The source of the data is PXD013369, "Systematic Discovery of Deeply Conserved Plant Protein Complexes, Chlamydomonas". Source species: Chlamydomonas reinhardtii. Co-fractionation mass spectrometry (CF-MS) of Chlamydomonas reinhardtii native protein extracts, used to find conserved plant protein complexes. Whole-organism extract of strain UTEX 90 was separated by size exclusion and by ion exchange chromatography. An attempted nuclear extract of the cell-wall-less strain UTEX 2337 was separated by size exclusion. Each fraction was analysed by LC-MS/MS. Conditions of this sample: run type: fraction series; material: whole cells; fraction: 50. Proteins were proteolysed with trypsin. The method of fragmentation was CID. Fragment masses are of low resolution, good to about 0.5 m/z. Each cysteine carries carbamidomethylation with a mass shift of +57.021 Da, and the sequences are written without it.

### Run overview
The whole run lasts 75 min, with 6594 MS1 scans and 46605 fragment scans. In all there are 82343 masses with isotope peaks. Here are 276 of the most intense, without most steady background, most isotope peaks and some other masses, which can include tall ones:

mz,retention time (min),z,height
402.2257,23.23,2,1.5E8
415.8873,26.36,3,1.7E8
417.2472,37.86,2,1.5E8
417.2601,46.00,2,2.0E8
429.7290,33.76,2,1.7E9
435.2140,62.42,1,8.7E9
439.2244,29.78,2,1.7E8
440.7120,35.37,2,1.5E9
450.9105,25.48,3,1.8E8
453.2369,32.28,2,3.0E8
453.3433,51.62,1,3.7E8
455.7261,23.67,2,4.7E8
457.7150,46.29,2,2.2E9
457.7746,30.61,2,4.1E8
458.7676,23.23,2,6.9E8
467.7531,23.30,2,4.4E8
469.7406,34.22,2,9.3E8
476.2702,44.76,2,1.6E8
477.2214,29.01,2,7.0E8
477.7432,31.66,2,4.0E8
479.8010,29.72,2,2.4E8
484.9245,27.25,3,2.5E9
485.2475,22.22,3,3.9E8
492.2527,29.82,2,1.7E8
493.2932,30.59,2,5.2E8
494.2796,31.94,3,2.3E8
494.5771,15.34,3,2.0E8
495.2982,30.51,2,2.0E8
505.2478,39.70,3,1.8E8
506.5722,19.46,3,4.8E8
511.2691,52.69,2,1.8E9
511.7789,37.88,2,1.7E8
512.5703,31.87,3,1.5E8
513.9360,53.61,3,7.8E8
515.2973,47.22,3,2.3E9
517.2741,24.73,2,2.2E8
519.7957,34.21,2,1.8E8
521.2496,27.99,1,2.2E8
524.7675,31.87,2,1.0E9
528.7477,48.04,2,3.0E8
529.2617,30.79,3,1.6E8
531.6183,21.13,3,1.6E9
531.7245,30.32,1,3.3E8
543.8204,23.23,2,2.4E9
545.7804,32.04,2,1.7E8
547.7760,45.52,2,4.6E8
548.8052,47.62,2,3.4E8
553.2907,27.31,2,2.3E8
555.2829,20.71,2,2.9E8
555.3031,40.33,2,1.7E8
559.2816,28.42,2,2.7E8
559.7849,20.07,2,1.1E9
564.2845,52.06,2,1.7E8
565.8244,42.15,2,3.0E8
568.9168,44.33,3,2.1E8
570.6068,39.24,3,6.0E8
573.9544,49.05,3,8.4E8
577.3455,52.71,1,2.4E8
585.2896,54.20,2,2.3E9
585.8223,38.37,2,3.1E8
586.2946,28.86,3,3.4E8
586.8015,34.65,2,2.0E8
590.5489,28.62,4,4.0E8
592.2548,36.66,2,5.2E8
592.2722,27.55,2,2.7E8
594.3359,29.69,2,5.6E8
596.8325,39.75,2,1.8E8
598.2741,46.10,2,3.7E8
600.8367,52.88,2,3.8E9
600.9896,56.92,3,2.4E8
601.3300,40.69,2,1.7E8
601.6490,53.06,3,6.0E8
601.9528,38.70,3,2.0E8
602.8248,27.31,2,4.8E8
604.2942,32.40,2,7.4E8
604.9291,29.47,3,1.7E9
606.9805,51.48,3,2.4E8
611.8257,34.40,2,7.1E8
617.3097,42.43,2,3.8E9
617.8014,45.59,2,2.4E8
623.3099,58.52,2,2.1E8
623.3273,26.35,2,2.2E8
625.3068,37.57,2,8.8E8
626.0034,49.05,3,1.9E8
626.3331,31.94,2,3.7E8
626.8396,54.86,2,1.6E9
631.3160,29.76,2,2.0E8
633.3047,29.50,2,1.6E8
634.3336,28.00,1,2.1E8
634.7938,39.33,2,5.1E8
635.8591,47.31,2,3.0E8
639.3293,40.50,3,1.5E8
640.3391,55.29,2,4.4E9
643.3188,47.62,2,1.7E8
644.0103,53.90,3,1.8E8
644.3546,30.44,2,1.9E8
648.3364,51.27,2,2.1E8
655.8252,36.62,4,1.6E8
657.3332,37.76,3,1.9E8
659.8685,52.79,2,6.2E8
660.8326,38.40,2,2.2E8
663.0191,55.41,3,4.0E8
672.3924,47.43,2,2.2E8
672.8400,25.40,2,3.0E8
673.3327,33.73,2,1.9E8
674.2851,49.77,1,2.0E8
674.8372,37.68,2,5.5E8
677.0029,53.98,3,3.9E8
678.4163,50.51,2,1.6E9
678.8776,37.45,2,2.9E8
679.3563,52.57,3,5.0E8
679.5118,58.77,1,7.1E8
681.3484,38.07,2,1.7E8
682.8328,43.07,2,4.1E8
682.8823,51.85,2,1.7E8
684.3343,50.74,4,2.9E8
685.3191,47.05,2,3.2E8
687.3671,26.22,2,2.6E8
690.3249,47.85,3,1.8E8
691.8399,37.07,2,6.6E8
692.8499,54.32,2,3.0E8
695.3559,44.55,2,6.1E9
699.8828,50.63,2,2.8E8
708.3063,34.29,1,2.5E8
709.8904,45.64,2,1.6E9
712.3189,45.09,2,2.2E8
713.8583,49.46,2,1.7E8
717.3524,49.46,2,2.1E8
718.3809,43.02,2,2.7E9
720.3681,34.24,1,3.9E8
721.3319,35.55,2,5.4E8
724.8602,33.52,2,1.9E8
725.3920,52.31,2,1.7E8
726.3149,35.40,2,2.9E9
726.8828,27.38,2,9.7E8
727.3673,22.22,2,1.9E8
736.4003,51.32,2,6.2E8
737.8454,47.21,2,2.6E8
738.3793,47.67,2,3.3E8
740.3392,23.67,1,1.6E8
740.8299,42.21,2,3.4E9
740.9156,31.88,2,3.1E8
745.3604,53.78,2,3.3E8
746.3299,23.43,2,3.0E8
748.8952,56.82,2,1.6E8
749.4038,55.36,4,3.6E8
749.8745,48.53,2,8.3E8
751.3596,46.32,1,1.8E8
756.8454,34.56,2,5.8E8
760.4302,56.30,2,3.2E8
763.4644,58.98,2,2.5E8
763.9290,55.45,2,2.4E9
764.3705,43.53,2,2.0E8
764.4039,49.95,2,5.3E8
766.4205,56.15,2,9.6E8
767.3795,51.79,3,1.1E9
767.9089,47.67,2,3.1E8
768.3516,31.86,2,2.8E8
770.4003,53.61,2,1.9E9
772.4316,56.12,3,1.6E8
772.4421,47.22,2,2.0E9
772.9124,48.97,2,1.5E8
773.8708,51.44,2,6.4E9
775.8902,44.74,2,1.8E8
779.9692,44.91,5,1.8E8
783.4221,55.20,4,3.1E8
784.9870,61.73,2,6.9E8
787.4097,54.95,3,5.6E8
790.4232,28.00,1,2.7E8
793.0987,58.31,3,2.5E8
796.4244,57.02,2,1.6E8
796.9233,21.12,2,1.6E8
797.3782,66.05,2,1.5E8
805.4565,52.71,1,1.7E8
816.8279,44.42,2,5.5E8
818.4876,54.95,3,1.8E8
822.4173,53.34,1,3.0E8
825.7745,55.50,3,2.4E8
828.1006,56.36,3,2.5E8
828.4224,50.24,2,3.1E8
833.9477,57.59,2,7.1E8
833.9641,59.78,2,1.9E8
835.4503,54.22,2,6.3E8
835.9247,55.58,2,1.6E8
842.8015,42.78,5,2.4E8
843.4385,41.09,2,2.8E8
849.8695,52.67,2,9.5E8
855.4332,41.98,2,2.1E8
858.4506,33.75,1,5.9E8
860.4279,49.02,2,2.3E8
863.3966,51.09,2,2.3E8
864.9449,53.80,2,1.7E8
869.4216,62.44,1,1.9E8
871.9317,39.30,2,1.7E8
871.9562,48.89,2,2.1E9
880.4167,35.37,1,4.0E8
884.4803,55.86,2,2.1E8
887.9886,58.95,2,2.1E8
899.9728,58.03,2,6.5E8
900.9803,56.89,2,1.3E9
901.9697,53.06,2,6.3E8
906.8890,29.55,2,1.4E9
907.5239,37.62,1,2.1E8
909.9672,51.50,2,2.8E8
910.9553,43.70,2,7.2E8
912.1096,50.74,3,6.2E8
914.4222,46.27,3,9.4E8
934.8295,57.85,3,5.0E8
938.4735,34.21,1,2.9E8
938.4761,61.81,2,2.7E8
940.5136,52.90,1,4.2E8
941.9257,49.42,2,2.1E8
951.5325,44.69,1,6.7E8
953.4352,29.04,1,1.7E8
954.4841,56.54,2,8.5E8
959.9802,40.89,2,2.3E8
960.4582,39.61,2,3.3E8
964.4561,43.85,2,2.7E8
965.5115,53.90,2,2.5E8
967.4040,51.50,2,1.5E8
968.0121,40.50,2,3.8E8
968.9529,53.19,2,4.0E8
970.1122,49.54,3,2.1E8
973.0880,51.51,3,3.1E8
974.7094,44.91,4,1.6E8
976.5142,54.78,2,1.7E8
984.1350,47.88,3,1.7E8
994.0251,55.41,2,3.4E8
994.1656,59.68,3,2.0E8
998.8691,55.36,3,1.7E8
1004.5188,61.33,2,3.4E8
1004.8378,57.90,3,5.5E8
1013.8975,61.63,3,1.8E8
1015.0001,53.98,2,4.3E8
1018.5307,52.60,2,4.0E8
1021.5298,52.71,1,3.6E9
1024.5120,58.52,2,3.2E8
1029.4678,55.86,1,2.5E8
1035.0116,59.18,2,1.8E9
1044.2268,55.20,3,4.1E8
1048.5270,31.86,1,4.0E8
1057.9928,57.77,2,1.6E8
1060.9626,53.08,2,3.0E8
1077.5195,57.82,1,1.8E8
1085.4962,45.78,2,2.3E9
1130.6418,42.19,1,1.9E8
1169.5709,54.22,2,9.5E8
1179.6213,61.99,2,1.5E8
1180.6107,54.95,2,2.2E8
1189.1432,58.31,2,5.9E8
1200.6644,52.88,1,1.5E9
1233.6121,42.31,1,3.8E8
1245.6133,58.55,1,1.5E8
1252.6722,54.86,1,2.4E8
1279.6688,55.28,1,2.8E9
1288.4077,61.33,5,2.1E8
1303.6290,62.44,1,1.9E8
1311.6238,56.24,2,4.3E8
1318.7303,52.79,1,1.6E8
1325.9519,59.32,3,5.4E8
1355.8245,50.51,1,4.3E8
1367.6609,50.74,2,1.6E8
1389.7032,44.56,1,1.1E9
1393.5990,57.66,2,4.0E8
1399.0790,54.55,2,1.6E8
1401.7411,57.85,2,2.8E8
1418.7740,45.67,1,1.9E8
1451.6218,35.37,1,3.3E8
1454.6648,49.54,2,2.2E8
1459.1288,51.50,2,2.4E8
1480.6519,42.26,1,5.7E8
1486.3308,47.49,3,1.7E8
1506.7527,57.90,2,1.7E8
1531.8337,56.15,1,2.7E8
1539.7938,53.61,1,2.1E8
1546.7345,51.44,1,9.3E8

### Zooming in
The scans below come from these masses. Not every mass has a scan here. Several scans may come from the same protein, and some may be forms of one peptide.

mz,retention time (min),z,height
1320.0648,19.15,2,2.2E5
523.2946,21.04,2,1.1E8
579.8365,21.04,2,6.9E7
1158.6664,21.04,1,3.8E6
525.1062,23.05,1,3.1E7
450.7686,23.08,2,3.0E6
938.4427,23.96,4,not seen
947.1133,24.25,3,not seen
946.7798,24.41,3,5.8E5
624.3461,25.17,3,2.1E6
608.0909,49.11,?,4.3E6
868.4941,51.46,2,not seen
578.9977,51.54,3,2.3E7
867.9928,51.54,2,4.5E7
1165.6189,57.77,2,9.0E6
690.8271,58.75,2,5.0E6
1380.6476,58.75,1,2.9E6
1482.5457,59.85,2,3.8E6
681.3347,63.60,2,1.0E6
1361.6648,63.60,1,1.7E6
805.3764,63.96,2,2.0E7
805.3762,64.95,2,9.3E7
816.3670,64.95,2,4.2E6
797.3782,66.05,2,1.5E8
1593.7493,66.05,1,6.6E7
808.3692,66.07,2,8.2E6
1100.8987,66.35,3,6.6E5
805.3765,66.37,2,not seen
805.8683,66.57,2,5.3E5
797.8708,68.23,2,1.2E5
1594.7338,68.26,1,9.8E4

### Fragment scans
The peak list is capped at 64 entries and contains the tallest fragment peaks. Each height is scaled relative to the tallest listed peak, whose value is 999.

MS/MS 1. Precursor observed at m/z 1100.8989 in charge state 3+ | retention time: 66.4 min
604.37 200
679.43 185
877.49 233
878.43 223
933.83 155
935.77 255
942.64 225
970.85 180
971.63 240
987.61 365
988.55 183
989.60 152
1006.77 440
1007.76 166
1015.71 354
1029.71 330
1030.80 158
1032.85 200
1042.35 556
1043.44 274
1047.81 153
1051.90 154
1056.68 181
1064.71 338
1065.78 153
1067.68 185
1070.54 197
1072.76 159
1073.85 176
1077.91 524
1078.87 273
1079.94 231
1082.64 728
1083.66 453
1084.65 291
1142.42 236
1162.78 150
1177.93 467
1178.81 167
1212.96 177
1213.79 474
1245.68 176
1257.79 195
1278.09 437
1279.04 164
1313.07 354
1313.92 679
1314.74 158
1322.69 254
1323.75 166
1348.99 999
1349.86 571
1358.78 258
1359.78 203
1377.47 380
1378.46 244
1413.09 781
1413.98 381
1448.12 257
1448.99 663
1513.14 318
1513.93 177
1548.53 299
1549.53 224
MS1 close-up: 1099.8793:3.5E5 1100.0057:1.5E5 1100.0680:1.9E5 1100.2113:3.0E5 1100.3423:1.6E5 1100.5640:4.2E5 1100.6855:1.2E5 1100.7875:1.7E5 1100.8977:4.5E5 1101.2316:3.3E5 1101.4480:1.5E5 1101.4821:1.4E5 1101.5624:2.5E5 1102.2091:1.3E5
Matched peaks: nothing assigned
Best hit: none found

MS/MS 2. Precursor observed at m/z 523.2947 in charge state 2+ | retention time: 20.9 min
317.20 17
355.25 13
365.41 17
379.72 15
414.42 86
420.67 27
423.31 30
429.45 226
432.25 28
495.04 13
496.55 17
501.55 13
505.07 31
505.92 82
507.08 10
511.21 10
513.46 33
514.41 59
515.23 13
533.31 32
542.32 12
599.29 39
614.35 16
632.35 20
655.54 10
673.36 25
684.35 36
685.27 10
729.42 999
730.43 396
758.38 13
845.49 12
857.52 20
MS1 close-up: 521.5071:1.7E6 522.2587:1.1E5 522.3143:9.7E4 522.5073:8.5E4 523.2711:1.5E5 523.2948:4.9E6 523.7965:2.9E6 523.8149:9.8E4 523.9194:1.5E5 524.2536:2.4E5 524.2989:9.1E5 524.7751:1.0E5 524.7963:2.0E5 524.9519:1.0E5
Matched peaks: 432.25 is y4; 533.31 is y5; 632.35 is y6; 729.42 is y7; 429.45 is y8^2+; 414.42 is b4; 513.46 is b5; 514.41 is precursor-H2O^2+; 730.43 is y7 isotope
Best hit: GMKPVTGVTR [99%]
From: NAC-A/B domain-containing protein (CHLRE_15g635600v5, A0A2K3CWF7)

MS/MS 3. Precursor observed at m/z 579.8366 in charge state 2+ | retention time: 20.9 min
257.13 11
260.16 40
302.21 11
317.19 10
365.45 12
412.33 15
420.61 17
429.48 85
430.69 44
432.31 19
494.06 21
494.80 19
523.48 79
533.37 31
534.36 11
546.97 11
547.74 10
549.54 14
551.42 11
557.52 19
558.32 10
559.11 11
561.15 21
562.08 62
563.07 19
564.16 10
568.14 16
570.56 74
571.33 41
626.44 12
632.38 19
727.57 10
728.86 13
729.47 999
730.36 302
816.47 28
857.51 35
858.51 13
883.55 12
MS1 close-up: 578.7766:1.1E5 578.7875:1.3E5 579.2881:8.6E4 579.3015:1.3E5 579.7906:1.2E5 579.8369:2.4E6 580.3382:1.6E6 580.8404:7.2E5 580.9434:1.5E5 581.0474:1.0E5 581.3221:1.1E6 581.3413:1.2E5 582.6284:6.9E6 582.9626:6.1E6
Relative to scan 2, the neutral mass is about 113.08 Da heavier. The two peak together, so the shorter may have broken off the longer in the ion source. The peaks in common include scan 2's y5, y7 and y8^2+.
Matched peaks: 533.37 is y5; 729.47 is y7; 857.51 is y8; 429.48 is y8^2+; 523.48 is y10^2+; 534.36 is y5 isotope; 730.36 is y7 isotope; 858.51 is y8 isotope
Best hit: LGMKPVTGVTR [99%]
From: NAC-A/B domain-containing protein (CHLRE_15g635600v5, A0A2K3CWF7)

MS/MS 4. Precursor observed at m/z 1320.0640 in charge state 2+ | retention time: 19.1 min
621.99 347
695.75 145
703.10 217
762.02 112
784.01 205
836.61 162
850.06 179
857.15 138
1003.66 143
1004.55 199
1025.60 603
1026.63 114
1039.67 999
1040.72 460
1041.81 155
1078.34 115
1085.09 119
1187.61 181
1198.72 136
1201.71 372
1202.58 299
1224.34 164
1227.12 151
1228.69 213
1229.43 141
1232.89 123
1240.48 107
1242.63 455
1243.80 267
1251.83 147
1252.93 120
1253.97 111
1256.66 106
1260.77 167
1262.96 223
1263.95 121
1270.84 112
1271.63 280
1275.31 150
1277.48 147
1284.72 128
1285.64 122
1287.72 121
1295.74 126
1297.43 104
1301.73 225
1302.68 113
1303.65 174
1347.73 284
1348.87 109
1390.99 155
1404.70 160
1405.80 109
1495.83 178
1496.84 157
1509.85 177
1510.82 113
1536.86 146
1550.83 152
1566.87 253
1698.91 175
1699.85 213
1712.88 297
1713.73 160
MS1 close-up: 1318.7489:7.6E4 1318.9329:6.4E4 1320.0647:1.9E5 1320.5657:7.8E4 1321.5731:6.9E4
Matched peaks: nothing assigned
Best hit: unidentified

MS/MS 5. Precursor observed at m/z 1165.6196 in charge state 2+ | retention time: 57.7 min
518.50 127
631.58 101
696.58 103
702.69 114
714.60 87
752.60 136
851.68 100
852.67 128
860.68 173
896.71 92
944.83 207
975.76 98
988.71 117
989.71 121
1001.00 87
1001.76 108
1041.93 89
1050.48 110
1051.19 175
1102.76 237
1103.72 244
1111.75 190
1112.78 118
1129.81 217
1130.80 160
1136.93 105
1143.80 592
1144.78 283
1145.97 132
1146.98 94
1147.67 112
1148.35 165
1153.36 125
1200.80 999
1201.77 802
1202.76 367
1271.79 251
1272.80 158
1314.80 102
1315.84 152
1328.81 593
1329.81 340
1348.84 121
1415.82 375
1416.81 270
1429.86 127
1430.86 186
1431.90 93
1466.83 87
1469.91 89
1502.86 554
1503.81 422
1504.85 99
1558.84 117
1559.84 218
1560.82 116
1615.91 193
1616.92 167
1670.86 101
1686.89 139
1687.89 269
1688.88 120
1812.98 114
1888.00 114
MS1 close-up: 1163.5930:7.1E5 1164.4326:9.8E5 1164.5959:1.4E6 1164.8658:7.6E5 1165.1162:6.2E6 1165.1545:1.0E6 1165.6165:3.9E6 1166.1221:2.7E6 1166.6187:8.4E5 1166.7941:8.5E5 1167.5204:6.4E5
Matched peaks: 518.50 is y4; 631.58 is y5; 860.68 is y8; 975.76 is y9; 1143.80 is y11; 1200.80 is y12; 1271.79 is y13; 1328.81 is y14; 1415.82 is y15; 1502.86 is y16; 1615.91 is y17; 714.60 is b7; 1001.76 is b10; 1129.81 is b12; 1469.91 is b16; 696.58 is b7-H2O; 896.71 is b9-H2O; 1111.75 is b12-H2O; 1112.78 is b12-H2O isotope; 1130.80 is b12 isotope; 1144.78 is y11 isotope; 1201.77 is y12 isotope; 1272.80 is y13 isotope; 1329.81 is y14 isotope; 1416.81 is y15 isotope; 1503.81 is y16 isotope; 1616.92 is y17 isotope
Best hit: LSALESLLSSGAGPADSAALTELR picked at isotope +1 [99%]
From: Uncharacterized protein (CHLRE_11g482600v5, A0A2K3D8U2)

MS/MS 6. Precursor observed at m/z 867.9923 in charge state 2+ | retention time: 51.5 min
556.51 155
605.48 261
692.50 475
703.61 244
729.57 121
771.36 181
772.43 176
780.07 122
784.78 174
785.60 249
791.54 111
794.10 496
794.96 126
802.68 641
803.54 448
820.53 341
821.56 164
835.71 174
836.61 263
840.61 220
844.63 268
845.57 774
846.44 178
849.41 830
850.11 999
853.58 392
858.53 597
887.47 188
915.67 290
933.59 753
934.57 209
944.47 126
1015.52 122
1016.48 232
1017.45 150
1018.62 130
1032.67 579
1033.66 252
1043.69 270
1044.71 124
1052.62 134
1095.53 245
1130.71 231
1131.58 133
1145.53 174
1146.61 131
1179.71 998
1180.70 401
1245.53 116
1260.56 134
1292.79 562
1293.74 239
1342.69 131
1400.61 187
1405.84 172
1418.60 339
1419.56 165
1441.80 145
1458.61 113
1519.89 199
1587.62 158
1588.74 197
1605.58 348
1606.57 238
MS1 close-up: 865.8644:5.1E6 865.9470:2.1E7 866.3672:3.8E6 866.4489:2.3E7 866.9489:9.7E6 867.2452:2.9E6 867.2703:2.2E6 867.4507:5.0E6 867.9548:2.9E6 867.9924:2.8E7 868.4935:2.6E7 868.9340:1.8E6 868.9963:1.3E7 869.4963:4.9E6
Matched peaks: 605.48 is y5; 692.50 is y6; 820.53 is y7; 933.59 is y8; 1032.67 is y9; 1179.71 is y10; 1292.79 is y11; 1405.84 is y12; 1519.89 is y13; 556.51 is b5; 802.68 is b7; 915.67 is b8; 1043.69 is b9; 1130.71 is b10; 1342.69 is b12; 1441.80 is b13; 785.60 is b7-NH3; 703.61 is b6 or y12^2+; 858.53 is precursor-H2O^2+; 821.56 is y7 isotope; 934.57 is y8 isotope; 1033.66 is y9 isotope; 1044.71 is b9 isotope; 1131.58 is b10 isotope; 1180.70 is y10 isotope; 1293.74 is y11 isotope
Best hit: SKNILFVIQSPDVFK [99%]
From: NAC-A/B domain-containing protein (CHLRE_15g635600v5, A0A2K3CWF7)

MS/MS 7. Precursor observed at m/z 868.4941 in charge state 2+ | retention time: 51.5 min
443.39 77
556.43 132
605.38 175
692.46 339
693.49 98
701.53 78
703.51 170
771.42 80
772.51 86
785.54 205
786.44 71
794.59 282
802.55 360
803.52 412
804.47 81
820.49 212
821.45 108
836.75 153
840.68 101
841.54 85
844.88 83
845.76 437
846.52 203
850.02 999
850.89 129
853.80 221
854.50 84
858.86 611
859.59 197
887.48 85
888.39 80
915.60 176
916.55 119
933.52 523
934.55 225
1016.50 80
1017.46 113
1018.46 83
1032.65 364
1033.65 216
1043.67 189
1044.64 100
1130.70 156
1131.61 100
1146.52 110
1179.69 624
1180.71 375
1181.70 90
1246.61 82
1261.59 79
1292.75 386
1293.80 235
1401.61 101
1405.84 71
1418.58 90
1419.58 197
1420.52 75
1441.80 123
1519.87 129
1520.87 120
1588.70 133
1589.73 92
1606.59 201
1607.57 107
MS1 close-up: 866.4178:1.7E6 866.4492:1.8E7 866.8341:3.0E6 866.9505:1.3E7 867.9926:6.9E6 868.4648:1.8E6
Matched peaks: 605.38 is y5; 692.46 is y6; 820.49 is y7; 933.52 is y8; 1032.65 is y9; 1179.69 is y10; 1292.75 is y11; 1405.84 is y12; 1519.87 is y13; 443.39 is b4; 556.43 is b5; 703.51 is b6; 802.55 is b7; 915.60 is b8; 1043.67 is b9; 1130.70 is b10; 1441.80 is b13; 785.54 is b7-NH3; 858.86 is precursor-H2O^2+; 693.49 is y6 isotope; 786.44 is b7-NH3 isotope; 821.45 is y7 isotope; 934.55 is y8 isotope; 1033.65 is y9 isotope; 1044.64 is b9 isotope; 1131.61 is b10 isotope; 1180.71 is y10 isotope; 1293.80 is y11 isotope; 1520.87 is y13 isotope
Best hit: SKNILFVIQSPDVFK picked at isotope +1 [99%]
From: NAC-A/B domain-containing protein (CHLRE_15g635600v5, A0A2K3CWF7)

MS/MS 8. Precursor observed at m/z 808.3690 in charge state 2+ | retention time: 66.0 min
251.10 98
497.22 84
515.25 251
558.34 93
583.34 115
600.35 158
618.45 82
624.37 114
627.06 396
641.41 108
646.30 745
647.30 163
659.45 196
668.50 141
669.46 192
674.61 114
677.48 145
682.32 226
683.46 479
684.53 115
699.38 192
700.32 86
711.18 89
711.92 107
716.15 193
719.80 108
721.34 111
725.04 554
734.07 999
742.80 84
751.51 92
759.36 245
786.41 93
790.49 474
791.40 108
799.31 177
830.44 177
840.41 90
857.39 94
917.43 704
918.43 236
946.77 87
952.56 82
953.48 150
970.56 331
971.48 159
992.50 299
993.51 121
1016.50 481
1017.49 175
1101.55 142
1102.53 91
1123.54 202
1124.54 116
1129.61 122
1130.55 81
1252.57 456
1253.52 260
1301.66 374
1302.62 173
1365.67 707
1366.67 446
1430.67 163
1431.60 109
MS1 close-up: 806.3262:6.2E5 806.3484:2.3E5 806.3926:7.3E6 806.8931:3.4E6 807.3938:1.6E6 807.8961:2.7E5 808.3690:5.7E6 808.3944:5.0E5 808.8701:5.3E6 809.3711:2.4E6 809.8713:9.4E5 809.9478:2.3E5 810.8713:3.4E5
Matched peaks: 251.10 is y2; 515.25 is y4; 646.30 is y5; 759.36 is y6; 830.44 is y7; 917.43 is y8; 1016.50 is y9; 1129.61 is y10; 1301.66 is y12; 1430.67 is y13; 600.35 is b6; 699.38 is b7; 786.41 is b8; 857.39 is b9; 970.56 is b10; 1101.55 is b11; 1252.57 is b12; 1365.67 is b13; 497.22 is y4-H2O; 583.34 is b6-NH3; 682.32 is b7-NH3; 840.41 is b9-NH3; 952.56 is b10-H2O; 953.48 is b10-NH3; 799.31 is precursor-H2O^2+; 647.30 is y5 isotope; 700.32 is b7 isotope; 918.43 is y8 isotope; 971.48 is b10 isotope; 1017.49 is y9 isotope; 1102.53 is b11 isotope; 1130.55 is y10 isotope; 1253.52 is b12 isotope; 1302.62 is y12 isotope; 1366.67 is b13 isotope; 1431.60 is y13 isotope
Best hit: NAEGDIVSAIMELTM with a sodium ion in place of a proton (+21.982 Da) (unlocalised) [90%]
From: NAC-A/B domain-containing protein (CHLRE_15g635600v5, A0A2K3CWF7)

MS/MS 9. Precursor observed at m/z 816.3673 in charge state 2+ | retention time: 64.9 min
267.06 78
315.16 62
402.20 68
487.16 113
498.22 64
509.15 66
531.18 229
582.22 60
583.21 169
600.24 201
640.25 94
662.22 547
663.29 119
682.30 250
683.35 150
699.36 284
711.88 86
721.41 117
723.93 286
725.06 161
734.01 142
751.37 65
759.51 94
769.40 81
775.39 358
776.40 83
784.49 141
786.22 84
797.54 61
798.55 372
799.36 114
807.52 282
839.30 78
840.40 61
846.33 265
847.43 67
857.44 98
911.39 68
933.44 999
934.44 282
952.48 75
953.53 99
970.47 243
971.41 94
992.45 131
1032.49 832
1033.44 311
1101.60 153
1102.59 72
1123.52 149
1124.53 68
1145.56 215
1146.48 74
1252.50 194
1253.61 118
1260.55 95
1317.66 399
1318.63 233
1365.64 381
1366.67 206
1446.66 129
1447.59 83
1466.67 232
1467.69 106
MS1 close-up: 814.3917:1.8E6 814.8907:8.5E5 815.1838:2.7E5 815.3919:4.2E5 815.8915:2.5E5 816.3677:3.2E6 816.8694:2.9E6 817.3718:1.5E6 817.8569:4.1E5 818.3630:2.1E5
Against scan 8, this peptide measures about 16.00 Da heavier. Shared peaks include scan 8's b6, b7, b8, b9, b10, b11, b12 and b13. Shifted by that mass: scan 8's y2 to 267.06, y4 to 531.18, y5 to 662.22, y6 to 775.39, y7 to 846.33.
Matched peaks: 267.06 is y2; 531.18 is y4; 662.22 is y5; 775.39 is y6; 846.33 is y7; 933.44 is y8; 1032.49 is y9; 1145.56 is y10; 1260.55 is y11; 1317.66 is y12; 1446.66 is y13; 315.16 is b3; 487.16 is b5; 600.24 is b6; 699.36 is b7; 786.22 is b8; 857.44 is b9; 970.47 is b10; 1101.60 is b11; 1252.50 is b12; 1365.64 is b13; 1466.67 is b14; 582.22 is b6-H2O; 583.21 is b6-NH3; 682.30 is b7-NH3; 769.40 is b8-NH3; 839.30 is b9-H2O; 952.48 is b10-H2O; 953.53 is b10-NH3; 807.52 is precursor-H2O^2+; 663.29 is y5 isotope; 776.40 is y6 isotope; 847.43 is y7 isotope; 934.44 is y8 isotope; 971.41 is b10 isotope; 1033.44 is y9 isotope; 1102.59 is b11 isotope; 1146.48 is y10 isotope; 1253.61 is b12 isotope; 1318.63 is y12 isotope; 1366.67 is b13 isotope; 1447.59 is y13 isotope; 1467.69 is b14 isotope
Best hit: NAEGDIVSAIMELTM[Oxidation] + a sodium ion in place of a proton (+21.982 Da) (site open) [90%]
From: NAC-A/B domain-containing protein (CHLRE_15g635600v5, A0A2K3CWF7)

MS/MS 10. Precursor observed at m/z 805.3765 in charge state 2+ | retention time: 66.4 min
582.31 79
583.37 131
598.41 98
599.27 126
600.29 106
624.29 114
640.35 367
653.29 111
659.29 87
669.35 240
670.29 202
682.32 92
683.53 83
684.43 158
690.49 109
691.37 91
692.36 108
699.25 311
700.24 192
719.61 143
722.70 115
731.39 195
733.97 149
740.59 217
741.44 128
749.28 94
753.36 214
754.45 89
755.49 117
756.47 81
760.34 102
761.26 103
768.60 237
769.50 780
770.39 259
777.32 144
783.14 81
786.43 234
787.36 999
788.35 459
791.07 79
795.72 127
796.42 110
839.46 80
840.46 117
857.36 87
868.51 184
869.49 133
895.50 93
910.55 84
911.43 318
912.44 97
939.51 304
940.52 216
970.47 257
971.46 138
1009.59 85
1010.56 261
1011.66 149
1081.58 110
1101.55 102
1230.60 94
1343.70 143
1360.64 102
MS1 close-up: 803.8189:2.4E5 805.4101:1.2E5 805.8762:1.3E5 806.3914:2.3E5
Compared with scan 9, this peptide measures about 21.98 Da lighter. Recurring here: scan 9's b6, b7, b8, b9, b10 and b11. Shifted by that mass: scan 9's b12 to 1230.60, b13 to 1343.70, y5 to 640.35, y6 to 753.36, y8 to 911.43.
Matched peaks: 640.35 is y5; 753.36 is y6; 911.43 is y8; 1010.56 is y9; 600.29 is b6; 699.25 is b7; 786.43 is b8; 857.36 is b9; 970.47 is b10; 1101.55 is b11; 1230.60 is b12; 1343.70 is b13; 582.31 is b6-H2O; 682.32 is b7-NH3; 839.46 is b9-H2O; 796.42 is precursor-H2O^2+; 754.45 is y6 isotope; 912.44 is y8 isotope; 971.46 is b10 isotope; 1011.66 is y9 isotope
Best hit: NAEGDIVSAIMELTM[Oxidation] [99%]
From: NAC-A/B domain-containing protein (CHLRE_15g635600v5, A0A2K3CWF7)

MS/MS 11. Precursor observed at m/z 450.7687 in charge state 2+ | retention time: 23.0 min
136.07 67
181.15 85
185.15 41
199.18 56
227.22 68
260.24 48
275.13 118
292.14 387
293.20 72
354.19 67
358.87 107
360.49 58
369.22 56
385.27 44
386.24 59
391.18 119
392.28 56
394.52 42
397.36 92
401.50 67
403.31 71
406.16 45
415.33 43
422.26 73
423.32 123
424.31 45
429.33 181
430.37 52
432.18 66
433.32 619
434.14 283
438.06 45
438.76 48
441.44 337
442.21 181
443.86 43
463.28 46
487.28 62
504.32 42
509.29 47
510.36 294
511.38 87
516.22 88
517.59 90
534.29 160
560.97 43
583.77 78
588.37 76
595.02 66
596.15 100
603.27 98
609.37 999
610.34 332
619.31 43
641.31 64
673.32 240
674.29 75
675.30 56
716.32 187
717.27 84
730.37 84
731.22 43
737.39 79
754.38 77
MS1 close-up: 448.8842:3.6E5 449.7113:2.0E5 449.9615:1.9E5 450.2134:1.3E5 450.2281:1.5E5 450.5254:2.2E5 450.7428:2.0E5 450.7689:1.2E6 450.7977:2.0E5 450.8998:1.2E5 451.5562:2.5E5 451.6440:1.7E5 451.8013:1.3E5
Matched peaks: 260.24 is y2; 397.36 is y3; 510.36 is y4; 609.37 is y5; 292.14 is b2; 391.18 is b3; 504.32 is b4; 641.31 is b5; 754.38 is b6; 275.13 is b2-NH3; 487.28 is b4-NH3; 441.44 is precursor-H2O^2+; 511.38 is y4 isotope; 610.34 is y5 isotope
Best hit: YQVLHLK [99%]
From: Uncharacterized protein (CHLRE_11g482600v5, A0A2K3D8U2)

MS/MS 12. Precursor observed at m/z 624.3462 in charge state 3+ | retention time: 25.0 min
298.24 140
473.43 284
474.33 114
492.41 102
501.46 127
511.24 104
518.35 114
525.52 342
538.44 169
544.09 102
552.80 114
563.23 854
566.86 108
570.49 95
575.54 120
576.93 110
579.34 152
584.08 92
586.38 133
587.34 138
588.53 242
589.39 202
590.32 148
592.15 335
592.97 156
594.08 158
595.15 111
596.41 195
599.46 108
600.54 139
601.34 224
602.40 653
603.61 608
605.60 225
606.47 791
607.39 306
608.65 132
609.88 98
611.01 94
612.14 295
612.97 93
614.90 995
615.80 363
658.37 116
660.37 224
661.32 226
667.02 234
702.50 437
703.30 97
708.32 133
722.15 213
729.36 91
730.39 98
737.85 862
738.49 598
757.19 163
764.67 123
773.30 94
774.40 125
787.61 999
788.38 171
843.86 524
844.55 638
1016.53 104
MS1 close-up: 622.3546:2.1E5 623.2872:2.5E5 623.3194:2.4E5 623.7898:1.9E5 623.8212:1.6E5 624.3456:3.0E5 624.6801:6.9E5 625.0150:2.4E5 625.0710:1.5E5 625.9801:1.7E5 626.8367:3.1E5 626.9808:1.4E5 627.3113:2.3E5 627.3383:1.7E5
Matched peaks: 473.43 is y4; 602.40 is y5; 730.39 is y6; 538.44 is y9^2+; 667.02 is y11^2+; 702.50 is y12^2+; 737.85 is y13^2+; 787.61 is y14^2+; 525.52 is y14^3+; 843.86 is y15^2+; 563.23 is y15^3+; 298.24 is b3; 474.33 is y4 isotope
Best hit: ALLVAAKEESEKEAVQR [99%]
From: Uncharacterized protein (CHLRE_11g482600v5, A0A2K3D8U2)

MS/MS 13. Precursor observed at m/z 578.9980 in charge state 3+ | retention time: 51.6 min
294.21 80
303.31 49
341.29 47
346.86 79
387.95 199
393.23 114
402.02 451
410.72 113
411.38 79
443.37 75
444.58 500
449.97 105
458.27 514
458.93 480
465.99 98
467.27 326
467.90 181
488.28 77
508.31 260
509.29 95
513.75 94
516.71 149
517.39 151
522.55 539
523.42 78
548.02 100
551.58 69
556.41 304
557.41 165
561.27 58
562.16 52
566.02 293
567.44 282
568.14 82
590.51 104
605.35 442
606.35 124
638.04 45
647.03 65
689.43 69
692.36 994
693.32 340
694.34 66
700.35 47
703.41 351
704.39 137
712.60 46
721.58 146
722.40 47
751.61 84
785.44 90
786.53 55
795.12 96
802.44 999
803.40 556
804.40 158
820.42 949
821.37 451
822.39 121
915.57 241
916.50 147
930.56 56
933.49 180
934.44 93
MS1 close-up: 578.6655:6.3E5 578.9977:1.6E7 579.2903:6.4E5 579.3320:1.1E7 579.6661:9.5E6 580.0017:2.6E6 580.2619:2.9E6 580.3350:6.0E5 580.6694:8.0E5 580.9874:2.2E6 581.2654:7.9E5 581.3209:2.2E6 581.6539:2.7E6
The same neutral mass as scan 6, in a different charge state and at about the same time. The peaks in common include scan 6's b5, b7, b8, y5, y6, y7 and y8.
Matched peaks: 294.21 is y2; 393.23 is y3; 508.31 is y4; 605.35 is y5; 303.31 is y5^2+; 692.36 is y6; 346.86 is y6^2+; 820.42 is y7; 410.72 is y7^2+; 933.49 is y8; 467.27 is y8^2+; 516.71 is y9^2+; 590.51 is y10^2+; 647.03 is y11^2+; 443.37 is b4; 556.41 is b5; 802.44 is b7; 402.02 is b7^2+; 915.57 is b8; 458.27 is b8^2+; 522.55 is b9^2+; 566.02 is b10^2+; 721.58 is b13^2+; 795.12 is b14^2+; 638.04 is y11-H2O^2+; 751.61 is y13-H2O^2+; 703.41 is b6 or y12^2+; 509.29 is y4 isotope; 606.35 is y5 isotope; 693.32 is y6 isotope; 803.40 is b7 isotope; 821.37 is y7 isotope; 916.50 is b8 isotope; 934.44 is y8 isotope
Best hit: SKNILFVIQSPDVFK [99%]
From: NAC-A/B domain-containing protein (CHLRE_15g635600v5, A0A2K3CWF7)

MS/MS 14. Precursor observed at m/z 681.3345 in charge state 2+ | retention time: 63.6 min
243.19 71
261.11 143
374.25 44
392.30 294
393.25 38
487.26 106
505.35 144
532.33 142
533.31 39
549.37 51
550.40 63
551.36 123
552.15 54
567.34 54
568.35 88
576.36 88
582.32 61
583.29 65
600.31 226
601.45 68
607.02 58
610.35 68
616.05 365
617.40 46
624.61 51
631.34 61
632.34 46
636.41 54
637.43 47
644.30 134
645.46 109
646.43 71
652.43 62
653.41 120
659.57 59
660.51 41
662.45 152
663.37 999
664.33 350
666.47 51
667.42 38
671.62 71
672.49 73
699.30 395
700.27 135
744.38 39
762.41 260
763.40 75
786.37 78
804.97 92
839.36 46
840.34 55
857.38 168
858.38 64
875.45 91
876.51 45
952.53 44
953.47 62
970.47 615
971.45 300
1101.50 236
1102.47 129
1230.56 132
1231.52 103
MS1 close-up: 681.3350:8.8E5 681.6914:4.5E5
Against scan 10, the neutral mass is about 248.08 Da lighter. Recurring here: scan 10's b6, b7, b8, b9, b10, b11 and b12. Shifted by that mass: that scan's y5 to 392.30 (y3 here), y6 to 505.35 (y4 here), y8 to 663.37 (y6 here), y9 to 762.41 (y7 here).
Matched peaks: 261.11 is y2; 392.30 is y3; 505.35 is y4; 576.36 is y5; 663.37 is y6; 762.41 is y7; 875.45 is y8; 600.31 is b6; 699.30 is b7; 786.37 is b8; 857.38 is b9; 970.47 is b10; 1101.50 is b11; 1230.56 is b12; 243.19 is y2-H2O; 374.25 is y3-H2O; 744.38 is y7-H2O; 582.32 is b6-H2O; 583.29 is b6-NH3; 839.36 is b9-H2O; 840.34 is b9-NH3; 952.53 is b10-H2O; 953.47 is b10-NH3; 487.26 is b5 or y4-H2O; 672.49 is precursor-H2O^2+; 393.25 is y3 isotope; 601.45 is b6 isotope; 664.33 is y6 isotope; 700.27 is b7 isotope; 763.40 is y7 isotope; 858.38 is b9 isotope; 876.51 is y8 isotope; 971.45 is b10 isotope; 1102.47 is b11 isotope; 1231.52 is b12 isotope
Best hit: NAEGDIVSAIMEL [99%]
From: NAC-A/B domain-containing protein (CHLRE_15g635600v5, A0A2K3CWF7)

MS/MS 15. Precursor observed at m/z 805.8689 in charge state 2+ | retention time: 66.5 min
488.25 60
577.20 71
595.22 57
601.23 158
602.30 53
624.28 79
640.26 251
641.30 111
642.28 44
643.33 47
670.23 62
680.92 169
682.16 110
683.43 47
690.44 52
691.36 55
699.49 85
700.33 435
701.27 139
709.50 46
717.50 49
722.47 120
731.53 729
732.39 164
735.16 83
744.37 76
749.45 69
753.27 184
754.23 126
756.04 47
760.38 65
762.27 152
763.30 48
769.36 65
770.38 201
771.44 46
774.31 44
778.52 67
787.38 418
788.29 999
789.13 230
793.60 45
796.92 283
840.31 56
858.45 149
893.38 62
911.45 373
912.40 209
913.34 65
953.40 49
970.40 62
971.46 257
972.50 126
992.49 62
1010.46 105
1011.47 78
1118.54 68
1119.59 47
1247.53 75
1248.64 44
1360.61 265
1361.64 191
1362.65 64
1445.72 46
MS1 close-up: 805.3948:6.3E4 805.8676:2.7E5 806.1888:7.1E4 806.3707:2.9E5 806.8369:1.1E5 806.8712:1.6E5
Relative to scan 10, the neutral mass is about 0.98 Da heavier. Recurring here: that scan's y5, y6, y8 and y9.
Matched peaks: 640.26 is y5; 753.27 is y6; 911.45 is y8; 1010.46 is y9; 488.25 is b5; 601.23 is b6; 700.33 is b7; 787.38 is b8; 858.45 is b9; 971.46 is b10; 1118.54 is b11; 1247.53 is b12; 1360.61 is b13; 893.38 is y8-H2O; 992.49 is y9-H2O; 683.43 is b7-NH3; 769.36 is b8-H2O; 770.38 is b8-NH3; 840.31 is b9-H2O; 953.40 is b10-H2O; 796.92 is precursor-H2O^2+; 602.30 is b6 isotope; 641.30 is y5 isotope; 701.27 is b7 isotope; 771.44 is b8-NH3 isotope; 912.40 is y8 isotope; 972.50 is b10 isotope; 1011.47 is y9 isotope; 1119.59 is b11 isotope; 1248.64 is b12 isotope; 1361.64 is b13 isotope
Best hit: N[Deamidated]AEGDIVSAIM[Oxidation]ELTM [85%]
From: NAC-A/B domain-containing protein (CHLRE_15g635600v5, A0A2K3CWF7)

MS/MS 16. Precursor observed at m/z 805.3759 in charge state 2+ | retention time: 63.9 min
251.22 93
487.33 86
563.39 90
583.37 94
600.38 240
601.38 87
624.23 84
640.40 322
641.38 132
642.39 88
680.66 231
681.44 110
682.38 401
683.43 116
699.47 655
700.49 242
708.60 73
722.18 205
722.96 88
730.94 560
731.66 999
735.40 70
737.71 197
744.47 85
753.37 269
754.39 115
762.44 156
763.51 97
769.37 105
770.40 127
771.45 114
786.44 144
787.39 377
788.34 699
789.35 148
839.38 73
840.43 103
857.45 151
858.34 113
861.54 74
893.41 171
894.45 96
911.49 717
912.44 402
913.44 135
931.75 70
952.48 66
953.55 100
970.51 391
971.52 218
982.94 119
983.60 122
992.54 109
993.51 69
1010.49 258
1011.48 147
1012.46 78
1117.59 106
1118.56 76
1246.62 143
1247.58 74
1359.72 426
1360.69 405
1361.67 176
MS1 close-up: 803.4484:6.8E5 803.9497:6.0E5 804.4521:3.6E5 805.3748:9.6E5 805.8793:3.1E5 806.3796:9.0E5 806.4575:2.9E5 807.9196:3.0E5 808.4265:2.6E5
Same precursor as scan 10, but 3 min earlier. A modification may sit on another residue here, which would move the fragments between the two sites. The peaks in common include that scan's b7, b8, b9, b10, y5, y6, y8 and y9.
Matched peaks: 251.22 is y2; 640.40 is y5; 753.37 is y6; 911.49 is y8; 1010.49 is y9; 487.33 is b5; 600.38 is b6; 699.47 is b7; 786.44 is b8; 857.45 is b9; 970.51 is b10; 1117.59 is b11; 1246.62 is b12; 1359.72 is b13; 735.40 is y6-H2O; 992.54 is y9-H2O; 583.37 is b6-NH3; 682.38 is b7-NH3; 769.37 is b8-NH3; 839.38 is b9-H2O; 840.43 is b9-NH3; 952.48 is b10-H2O; 953.55 is b10-NH3; 601.38 is b6 isotope; 641.38 is y5 isotope; 683.43 is b7-NH3 isotope; 700.49 is b7 isotope; 754.39 is y6 isotope; 912.44 is y8 isotope; 971.52 is b10 isotope; 993.51 is y9-H2O isotope; 1011.48 is y9 isotope; 1118.56 is b11 isotope; 1247.58 is b12 isotope; 1360.69 is b13 isotope
Best hit: NAEGDIVSAIM[Oxidation]ELTM [99%]
From: NAC-A/B domain-containing protein (CHLRE_15g635600v5, A0A2K3CWF7)

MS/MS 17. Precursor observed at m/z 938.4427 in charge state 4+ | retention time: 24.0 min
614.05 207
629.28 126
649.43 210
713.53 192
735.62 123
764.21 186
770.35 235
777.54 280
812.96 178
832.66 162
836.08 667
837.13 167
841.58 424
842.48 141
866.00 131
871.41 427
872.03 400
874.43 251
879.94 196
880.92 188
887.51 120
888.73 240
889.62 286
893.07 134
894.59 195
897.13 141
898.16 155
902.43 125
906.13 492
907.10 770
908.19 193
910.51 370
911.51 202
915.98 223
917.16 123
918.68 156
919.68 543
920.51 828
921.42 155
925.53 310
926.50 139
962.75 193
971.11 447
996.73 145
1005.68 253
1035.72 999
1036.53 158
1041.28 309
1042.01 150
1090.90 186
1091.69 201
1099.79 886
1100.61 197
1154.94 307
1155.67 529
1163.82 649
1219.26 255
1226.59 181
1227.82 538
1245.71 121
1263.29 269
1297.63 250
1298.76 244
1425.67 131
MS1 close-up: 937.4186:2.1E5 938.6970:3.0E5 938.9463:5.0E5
Matched peaks: 836.08 is y18^2+; 871.41 is y19^2+; 907.10 is y20^2+; 971.11 is y21^2+; 1035.72 is y22^2+; 1099.79 is y23^2+; 1163.82 is y24^2+; 1227.82 is y25^2+; 1263.29 is y26^2+; 629.28 is b6; 925.53 is b9; 1155.67 is b11; 1226.59 is b12; 614.05 is b12^2+; 1297.63 is b13; 649.43 is b13^2+; 1425.67 is b14; 713.53 is b14^2+; 777.54 is b15^2+; 841.58 is b16^2+; 906.13 is b17^2+; 1005.68 is b19^2+; 1041.28 is b20^2+; 996.73 is b19-H2O^2+; 926.50 is b9 isotope
Best hit: DTGAQRPAQTEAAQQQEQAAGAEEAGPKQPEAGSSAGK [90%]
From: BAT2 N-terminal domain-containing protein (CHLRE_01g013600v5, A0A2K3E5P4)

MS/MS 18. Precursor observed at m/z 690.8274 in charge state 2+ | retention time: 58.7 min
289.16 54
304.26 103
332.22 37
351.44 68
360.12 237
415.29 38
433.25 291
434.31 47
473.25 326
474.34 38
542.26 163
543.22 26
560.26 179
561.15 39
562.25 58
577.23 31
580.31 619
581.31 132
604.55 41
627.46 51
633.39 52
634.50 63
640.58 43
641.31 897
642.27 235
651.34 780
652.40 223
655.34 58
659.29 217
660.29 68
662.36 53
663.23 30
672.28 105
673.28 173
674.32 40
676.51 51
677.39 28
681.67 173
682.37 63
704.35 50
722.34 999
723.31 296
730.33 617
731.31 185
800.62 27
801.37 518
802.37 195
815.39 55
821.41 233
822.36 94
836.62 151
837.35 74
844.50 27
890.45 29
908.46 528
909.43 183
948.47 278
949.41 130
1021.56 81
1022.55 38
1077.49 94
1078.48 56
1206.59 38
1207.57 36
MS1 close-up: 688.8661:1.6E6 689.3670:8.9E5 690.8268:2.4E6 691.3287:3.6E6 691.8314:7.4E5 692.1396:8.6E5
Matched peaks: 304.26 is y2; 433.25 is y3; 580.31 is y4; 651.34 is y5; 722.34 is y6; 821.41 is y7; 908.46 is y8; 1021.56 is y9; 289.16 is b2; 360.12 is b3; 473.25 is b4; 560.26 is b5; 659.29 is b6; 730.33 is b7; 801.37 is b8; 948.47 is b9; 1077.49 is b10; 1206.59 is b11; 415.29 is y3-H2O; 562.25 is y4-H2O; 633.39 is y5-H2O; 704.35 is y6-H2O; 890.45 is y8-H2O; 542.26 is b5-H2O; 641.31 is b6-H2O; 332.22 is a3; 681.67 is precursor-H2O^2+; 434.31 is y3 isotope; 474.34 is b4 isotope; 561.15 is b5 isotope; 581.31 is y4 isotope; 642.27 is b6-H2O isotope; 652.40 is y5 isotope; 660.29 is b6 isotope; 723.31 is y6 isotope; 731.31 is b7 isotope; 802.37 is b8 isotope; 822.36 is y7 isotope; 909.43 is y8 isotope; 949.41 is b9 isotope; 1022.55 is y9 isotope; 1078.48 is b10 isotope
Best hit: [Acetyl]-MDALSVAAFEER [99%]
From: Uncharacterized protein (CHLRE_11g482600v5, A0A2K3D8U2)

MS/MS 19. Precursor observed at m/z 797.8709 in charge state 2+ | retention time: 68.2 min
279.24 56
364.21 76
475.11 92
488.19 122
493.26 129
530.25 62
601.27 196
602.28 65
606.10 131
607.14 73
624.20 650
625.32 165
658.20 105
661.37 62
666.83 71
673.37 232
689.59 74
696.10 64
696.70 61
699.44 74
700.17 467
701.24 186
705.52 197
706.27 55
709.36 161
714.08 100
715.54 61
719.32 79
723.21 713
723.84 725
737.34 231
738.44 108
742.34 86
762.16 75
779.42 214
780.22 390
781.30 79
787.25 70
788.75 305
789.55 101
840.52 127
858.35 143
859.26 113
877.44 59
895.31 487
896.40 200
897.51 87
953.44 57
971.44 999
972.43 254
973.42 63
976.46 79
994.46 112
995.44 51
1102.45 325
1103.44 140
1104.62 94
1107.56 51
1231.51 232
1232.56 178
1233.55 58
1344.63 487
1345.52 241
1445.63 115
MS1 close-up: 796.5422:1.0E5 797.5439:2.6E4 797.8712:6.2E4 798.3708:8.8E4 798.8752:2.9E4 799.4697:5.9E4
Relative to scan 15, the neutral mass is about 16.00 Da lighter. The peaks in common include scan 15's b5, b6, b7, b8, b9 and b10. Moved by the same mass: scan 15's b11 to 1102.45, b12 to 1231.51, b13 to 1344.63, y5 to 624.20, y6 to 737.34.
Matched peaks: 364.21 is y3; 493.26 is y4; 624.20 is y5; 737.34 is y6; 895.31 is y8; 994.46 is y9; 1107.56 is y10; 488.19 is b5; 601.27 is b6; 700.17 is b7; 787.25 is b8; 858.35 is b9; 971.44 is b10; 1102.45 is b11; 1231.51 is b12; 1344.63 is b13; 1445.63 is b14; 475.11 is y4-H2O; 719.32 is y6-H2O; 877.44 is y8-H2O; 976.46 is y9-H2O; 953.44 is b10-H2O; 788.75 is precursor-H2O^2+; 602.28 is b6 isotope; 625.32 is y5 isotope; 701.24 is b7 isotope; 738.44 is y6 isotope; 896.40 is y8 isotope; 972.43 is b10 isotope; 995.44 is y9 isotope; 1103.44 is b11 isotope; 1232.56 is b12 isotope; 1345.52 is b13 isotope
Best hit: N[Deamidated]AEGDIVSAIMELTM [90%]
From: NAC-A/B domain-containing protein (CHLRE_15g635600v5, A0A2K3CWF7)

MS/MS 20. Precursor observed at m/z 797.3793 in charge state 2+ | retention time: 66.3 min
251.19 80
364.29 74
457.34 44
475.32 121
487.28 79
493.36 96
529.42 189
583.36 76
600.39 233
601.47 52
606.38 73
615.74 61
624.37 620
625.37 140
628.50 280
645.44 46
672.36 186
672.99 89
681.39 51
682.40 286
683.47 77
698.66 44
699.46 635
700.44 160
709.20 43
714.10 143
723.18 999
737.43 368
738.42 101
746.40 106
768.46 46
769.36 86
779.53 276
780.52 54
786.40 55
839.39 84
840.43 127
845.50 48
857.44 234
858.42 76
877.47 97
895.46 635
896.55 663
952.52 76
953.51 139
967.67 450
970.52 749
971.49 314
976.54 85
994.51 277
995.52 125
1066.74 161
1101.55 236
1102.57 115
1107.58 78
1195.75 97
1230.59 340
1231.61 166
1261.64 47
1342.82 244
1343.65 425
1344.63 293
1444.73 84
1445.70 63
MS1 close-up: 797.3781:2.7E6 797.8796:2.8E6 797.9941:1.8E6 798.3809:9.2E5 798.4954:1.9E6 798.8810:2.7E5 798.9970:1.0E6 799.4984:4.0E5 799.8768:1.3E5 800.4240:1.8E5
Compared with scan 19, the neutral mass is about 0.98 Da lighter. The peaks in common include scan 19's y3, y4, y5, y6, y8, y9 and y10.
Matched peaks: 251.19 is y2; 364.29 is y3; 493.36 is y4; 624.37 is y5; 737.43 is y6; 895.46 is y8; 994.51 is y9; 1107.58 is y10; 487.28 is b5; 600.39 is b6; 699.46 is b7; 786.40 is b8; 857.44 is b9; 970.52 is b10; 1101.55 is b11; 1230.59 is b12; 1343.65 is b13; 1444.73 is b14; 475.32 is y4-H2O; 606.38 is y5-H2O; 877.47 is y8-H2O; 976.54 is y9-H2O; 1261.64 is y12-H2O; 583.36 is b6-NH3; 681.39 is b7-H2O; 682.40 is b7-NH3; 768.46 is b8-H2O; 769.36 is b8-NH3; 839.39 is b9-H2O; 840.43 is b9-NH3; 952.52 is b10-H2O; 953.51 is b10-NH3; 601.47 is b6 isotope; 625.37 is y5 isotope; 683.47 is b7-NH3 isotope; 700.44 is b7 isotope; 738.42 is y6 isotope; 858.42 is b9 isotope; 971.49 is b10 isotope; 995.52 is y9 isotope; 1102.57 is b11 isotope; 1231.61 is b12 isotope; 1344.63 is b13 isotope; 1445.70 is b14 isotope
Best hit: NAEGDIVSAIMELTM [99%]
From: NAC-A/B domain-containing protein (CHLRE_15g635600v5, A0A2K3CWF7)

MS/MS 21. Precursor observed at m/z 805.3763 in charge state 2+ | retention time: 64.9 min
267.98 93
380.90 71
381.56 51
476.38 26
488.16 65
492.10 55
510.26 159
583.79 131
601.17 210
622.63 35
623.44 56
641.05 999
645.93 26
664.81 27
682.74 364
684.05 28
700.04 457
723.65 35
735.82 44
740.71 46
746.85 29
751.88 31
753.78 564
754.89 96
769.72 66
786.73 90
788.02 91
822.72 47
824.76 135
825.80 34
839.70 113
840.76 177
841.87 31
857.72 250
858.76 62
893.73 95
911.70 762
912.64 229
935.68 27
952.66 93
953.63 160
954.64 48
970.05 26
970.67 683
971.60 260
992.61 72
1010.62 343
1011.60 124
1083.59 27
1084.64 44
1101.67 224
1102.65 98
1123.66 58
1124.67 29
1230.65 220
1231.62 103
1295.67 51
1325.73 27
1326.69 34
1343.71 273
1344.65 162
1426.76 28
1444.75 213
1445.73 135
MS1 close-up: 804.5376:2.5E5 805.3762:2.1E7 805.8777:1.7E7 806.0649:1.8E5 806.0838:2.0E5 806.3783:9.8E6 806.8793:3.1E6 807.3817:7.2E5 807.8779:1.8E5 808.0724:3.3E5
The same precursor as scan 10. The peaks in common include that scan's b9, b10, b11, b12, b13, y6, y8 and y9.
Matched peaks: 753.78 is y6; 824.76 is y7; 911.70 is y8; 1010.62 is y9; 1123.66 is y10; 1295.67 is y12; 786.73 is b8; 857.72 is b9; 970.67 is b10; 1101.67 is b11; 1230.65 is b12; 1343.71 is b13; 1444.75 is b14; 623.44 is y5-NH3; 992.61 is y9-H2O; 839.70 is b9-H2O; 952.66 is b10-H2O; 953.63 is b10-NH3; 1083.59 is b11-H2O; 1084.64 is b11-NH3; 1325.73 is b13-H2O; 1326.69 is b13-NH3; 1426.76 is b14-H2O; 754.89 is y6 isotope; 825.80 is y7 isotope; 858.76 is b9 isotope; 912.64 is y8 isotope; 954.64 is b10-NH3 isotope; 971.60 is b10 isotope; 1011.60 is y9 isotope; 1102.65 is b11 isotope; 1124.67 is y10 isotope; 1231.62 is b12 isotope; 1344.65 is b13 isotope; 1445.73 is b14 isotope
Best hit: NAEGDIVSAIMELTM[Oxidation] [99%]
From: NAC-A/B domain-containing protein (CHLRE_15g635600v5, A0A2K3CWF7)

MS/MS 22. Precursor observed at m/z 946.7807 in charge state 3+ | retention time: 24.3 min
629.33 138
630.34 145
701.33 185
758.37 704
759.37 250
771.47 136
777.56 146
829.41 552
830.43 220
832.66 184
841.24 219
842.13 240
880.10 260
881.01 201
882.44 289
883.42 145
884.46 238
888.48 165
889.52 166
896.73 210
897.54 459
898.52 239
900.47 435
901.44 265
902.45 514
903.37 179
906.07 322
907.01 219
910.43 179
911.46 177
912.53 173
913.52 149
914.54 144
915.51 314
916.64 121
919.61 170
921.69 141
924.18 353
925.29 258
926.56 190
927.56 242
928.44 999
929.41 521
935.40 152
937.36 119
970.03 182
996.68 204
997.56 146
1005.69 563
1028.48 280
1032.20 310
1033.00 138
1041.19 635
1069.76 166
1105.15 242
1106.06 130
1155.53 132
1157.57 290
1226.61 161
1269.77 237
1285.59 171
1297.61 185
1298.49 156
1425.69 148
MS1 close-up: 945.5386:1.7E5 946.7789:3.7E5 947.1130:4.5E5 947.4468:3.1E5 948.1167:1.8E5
Relative to scan 17, this peptide measures about 912.42 Da lighter. The peaks in common include that scan's b11, b12, b13, b14, b15^2+, b17^2+, b19^2+ and b20^2+. Shifted by that mass, divided by the ion's charge: that scan's y25^2+ to 771.47 (y15^2+ here).
Matched peaks: 630.34 is y6; 701.33 is y7; 758.37 is y8; 829.41 is y9; 900.47 is y10; 1028.48 is y11; 1157.57 is y12; 1285.59 is y13; 771.47 is y15^2+; 629.33 is b6; 1155.53 is b11; 1226.61 is b12; 1297.61 is b13; 1425.69 is b14; 777.56 is b15^2+; 906.07 is b17^2+; 970.03 is b18^2+; 1005.69 is b19^2+; 1041.19 is b20^2+; 1069.76 is b21^2+; 1105.15 is b22^2+; 1269.77 is b25^2+; 882.44 is y10-H2O; 1032.20 is b20-H2O^2+; 759.37 is y8 isotope; 830.43 is y9 isotope; 901.44 is y10 isotope; 1298.49 is b13 isotope
Best hit: DTGAQRPAQTEAAQQQEQAAGAEEAGPK [99%]
From: BAT2 N-terminal domain-containing protein (CHLRE_01g013600v5, A0A2K3E5P4)

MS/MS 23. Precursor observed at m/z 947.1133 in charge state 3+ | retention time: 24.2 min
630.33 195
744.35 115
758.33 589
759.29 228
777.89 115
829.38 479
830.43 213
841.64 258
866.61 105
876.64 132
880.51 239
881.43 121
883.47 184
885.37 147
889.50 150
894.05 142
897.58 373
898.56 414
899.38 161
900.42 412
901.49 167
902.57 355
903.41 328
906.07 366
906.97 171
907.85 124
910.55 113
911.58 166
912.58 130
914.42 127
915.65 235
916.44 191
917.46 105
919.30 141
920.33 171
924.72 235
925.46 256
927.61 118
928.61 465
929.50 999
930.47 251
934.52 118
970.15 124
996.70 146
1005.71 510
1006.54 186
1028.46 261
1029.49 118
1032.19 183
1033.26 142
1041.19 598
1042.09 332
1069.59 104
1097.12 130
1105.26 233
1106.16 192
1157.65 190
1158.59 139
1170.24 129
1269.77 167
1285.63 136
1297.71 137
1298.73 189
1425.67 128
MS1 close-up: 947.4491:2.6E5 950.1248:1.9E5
Matched peaks: 630.33 is y6; 758.33 is y8; 829.38 is y9; 900.42 is y10; 1028.46 is y11; 1157.65 is y12; 1285.63 is y13; 925.46 is b9; 1425.67 is b14; 841.64 is b16^2+; 906.07 is b17^2+; 970.15 is b18^2+; 1005.71 is b19^2+; 1041.19 is b20^2+; 1069.59 is b21^2+; 1269.77 is b25^2+; 1105.26 is b22^2+ or y22^2+; 759.29 is y8 isotope; 830.43 is y9 isotope; 901.49 is y10 isotope; 1029.49 is y11 isotope; 1158.59 is y12 isotope
Best hit: DTGAQRPAQTEAAQQQEQAAGAEEAGPK picked at isotope +1 [90%]
From: BAT2 N-terminal domain-containing protein (CHLRE_01g013600v5, A0A2K3E5P4)

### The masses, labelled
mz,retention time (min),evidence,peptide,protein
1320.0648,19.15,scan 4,unknown,-
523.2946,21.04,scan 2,GMKPVTGVTR,NAC-A/B domain-containing protein (A0A2K3CWF7)
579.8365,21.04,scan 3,LGMKPVTGVTR,NAC-A/B domain-containing protein (A0A2K3CWF7)
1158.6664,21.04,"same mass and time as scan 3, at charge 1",LGMKPVTGVTR,NAC-A/B domain-containing protein (A0A2K3CWF7)
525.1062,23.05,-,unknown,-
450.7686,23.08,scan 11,YQVLHLK,Uncharacterized protein (A0A2K3D8U2)
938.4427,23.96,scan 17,DTGAQRPAQTEAAQQQEQAAGAEEAGPKQPEAGSSAGK,BAT2 N-terminal domain-containing protein (A0A2K3E5P4)
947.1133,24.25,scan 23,DTGAQRPAQTEAAQQQEQAAGAEEAGPK picked at isotope +1,BAT2 N-terminal domain-containing protein (A0A2K3E5P4)
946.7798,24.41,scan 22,DTGAQRPAQTEAAQQQEQAAGAEEAGPK,BAT2 N-terminal domain-containing protein (A0A2K3E5P4)
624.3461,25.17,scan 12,ALLVAAKEESEKEAVQR,Uncharacterized protein (A0A2K3D8U2)
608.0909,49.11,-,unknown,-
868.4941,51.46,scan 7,SKNILFVIQSPDVFK picked at isotope +1,NAC-A/B domain-containing protein (A0A2K3CWF7)
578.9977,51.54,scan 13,SKNILFVIQSPDVFK,NAC-A/B domain-containing protein (A0A2K3CWF7)
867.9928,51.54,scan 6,SKNILFVIQSPDVFK,NAC-A/B domain-containing protein (A0A2K3CWF7)
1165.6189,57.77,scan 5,LSALESLLSSGAGPADSAALTELR picked at isotope +1,Uncharacterized protein (A0A2K3D8U2)
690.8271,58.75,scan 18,[Acetyl]-MDALSVAAFEER,Uncharacterized protein (A0A2K3D8U2)
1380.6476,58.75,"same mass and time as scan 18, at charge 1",[Acetyl]-MDALSVAAFEER,Uncharacterized protein (A0A2K3D8U2)
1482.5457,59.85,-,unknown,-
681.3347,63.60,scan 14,NAEGDIVSAIMEL,NAC-A/B domain-containing protein (A0A2K3CWF7)
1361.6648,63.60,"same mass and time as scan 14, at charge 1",NAEGDIVSAIMEL,NAC-A/B domain-containing protein (A0A2K3CWF7)
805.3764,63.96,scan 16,NAEGDIVSAIM[Oxidation]ELTM,NAC-A/B domain-containing protein (A0A2K3CWF7)
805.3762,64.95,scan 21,NAEGDIVSAIMELTM[Oxidation],NAC-A/B domain-containing protein (A0A2K3CWF7)
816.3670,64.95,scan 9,"NAEGDIVSAIMELTM[Oxidation] plus a sodium ion in place of a proton (+21.982 Da), site not determined",NAC-A/B domain-containing protein (A0A2K3CWF7)
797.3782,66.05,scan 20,NAEGDIVSAIMELTM,NAC-A/B domain-containing protein (A0A2K3CWF7)
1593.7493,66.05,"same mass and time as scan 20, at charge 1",NAEGDIVSAIMELTM,NAC-A/B domain-containing protein (A0A2K3CWF7)
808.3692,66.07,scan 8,"NAEGDIVSAIMELTM plus a sodium ion in place of a proton (+21.982 Da), site not determined",NAC-A/B domain-containing protein (A0A2K3CWF7)
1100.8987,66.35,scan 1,unknown,-
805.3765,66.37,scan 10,NAEGDIVSAIMELTM[Oxidation],NAC-A/B domain-containing protein (A0A2K3CWF7)
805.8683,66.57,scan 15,N[Deamidated]AEGDIVSAIM[Oxidation]ELTM,NAC-A/B domain-containing protein (A0A2K3CWF7)
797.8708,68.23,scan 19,N[Deamidated]AEGDIVSAIMELTM,NAC-A/B domain-containing protein (A0A2K3CWF7)
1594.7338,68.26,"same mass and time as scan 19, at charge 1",N[Deamidated]AEGDIVSAIMELTM,NAC-A/B domain-containing protein (A0A2K3CWF7)

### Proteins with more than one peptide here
- Scans 2, 3, 6, 7, 8, 9, 10, 13, 14, 15, 16, 19, 20 and 21: 5 peptides of NAC-A/B domain-containing protein (CHLRE_15g635600v5, A0A2K3CWF7). These scans cover residues 60-70, 76-90 and 187-201 of its 201 residues.
- Scans 5, 11, 12 and 18: 4 peptides of Uncharacterized protein (CHLRE_11g482600v5, A0A2K3D8U2). These scans cover residues 1-12, 20-60 and 72-78 of its 93 residues.
- Scans 17, 22 and 23: 2 peptides of BAT2 N-terminal domain-containing protein (CHLRE_01g013600v5, A0A2K3E5P4). These scans cover residues 370-407 of its 1599 residues.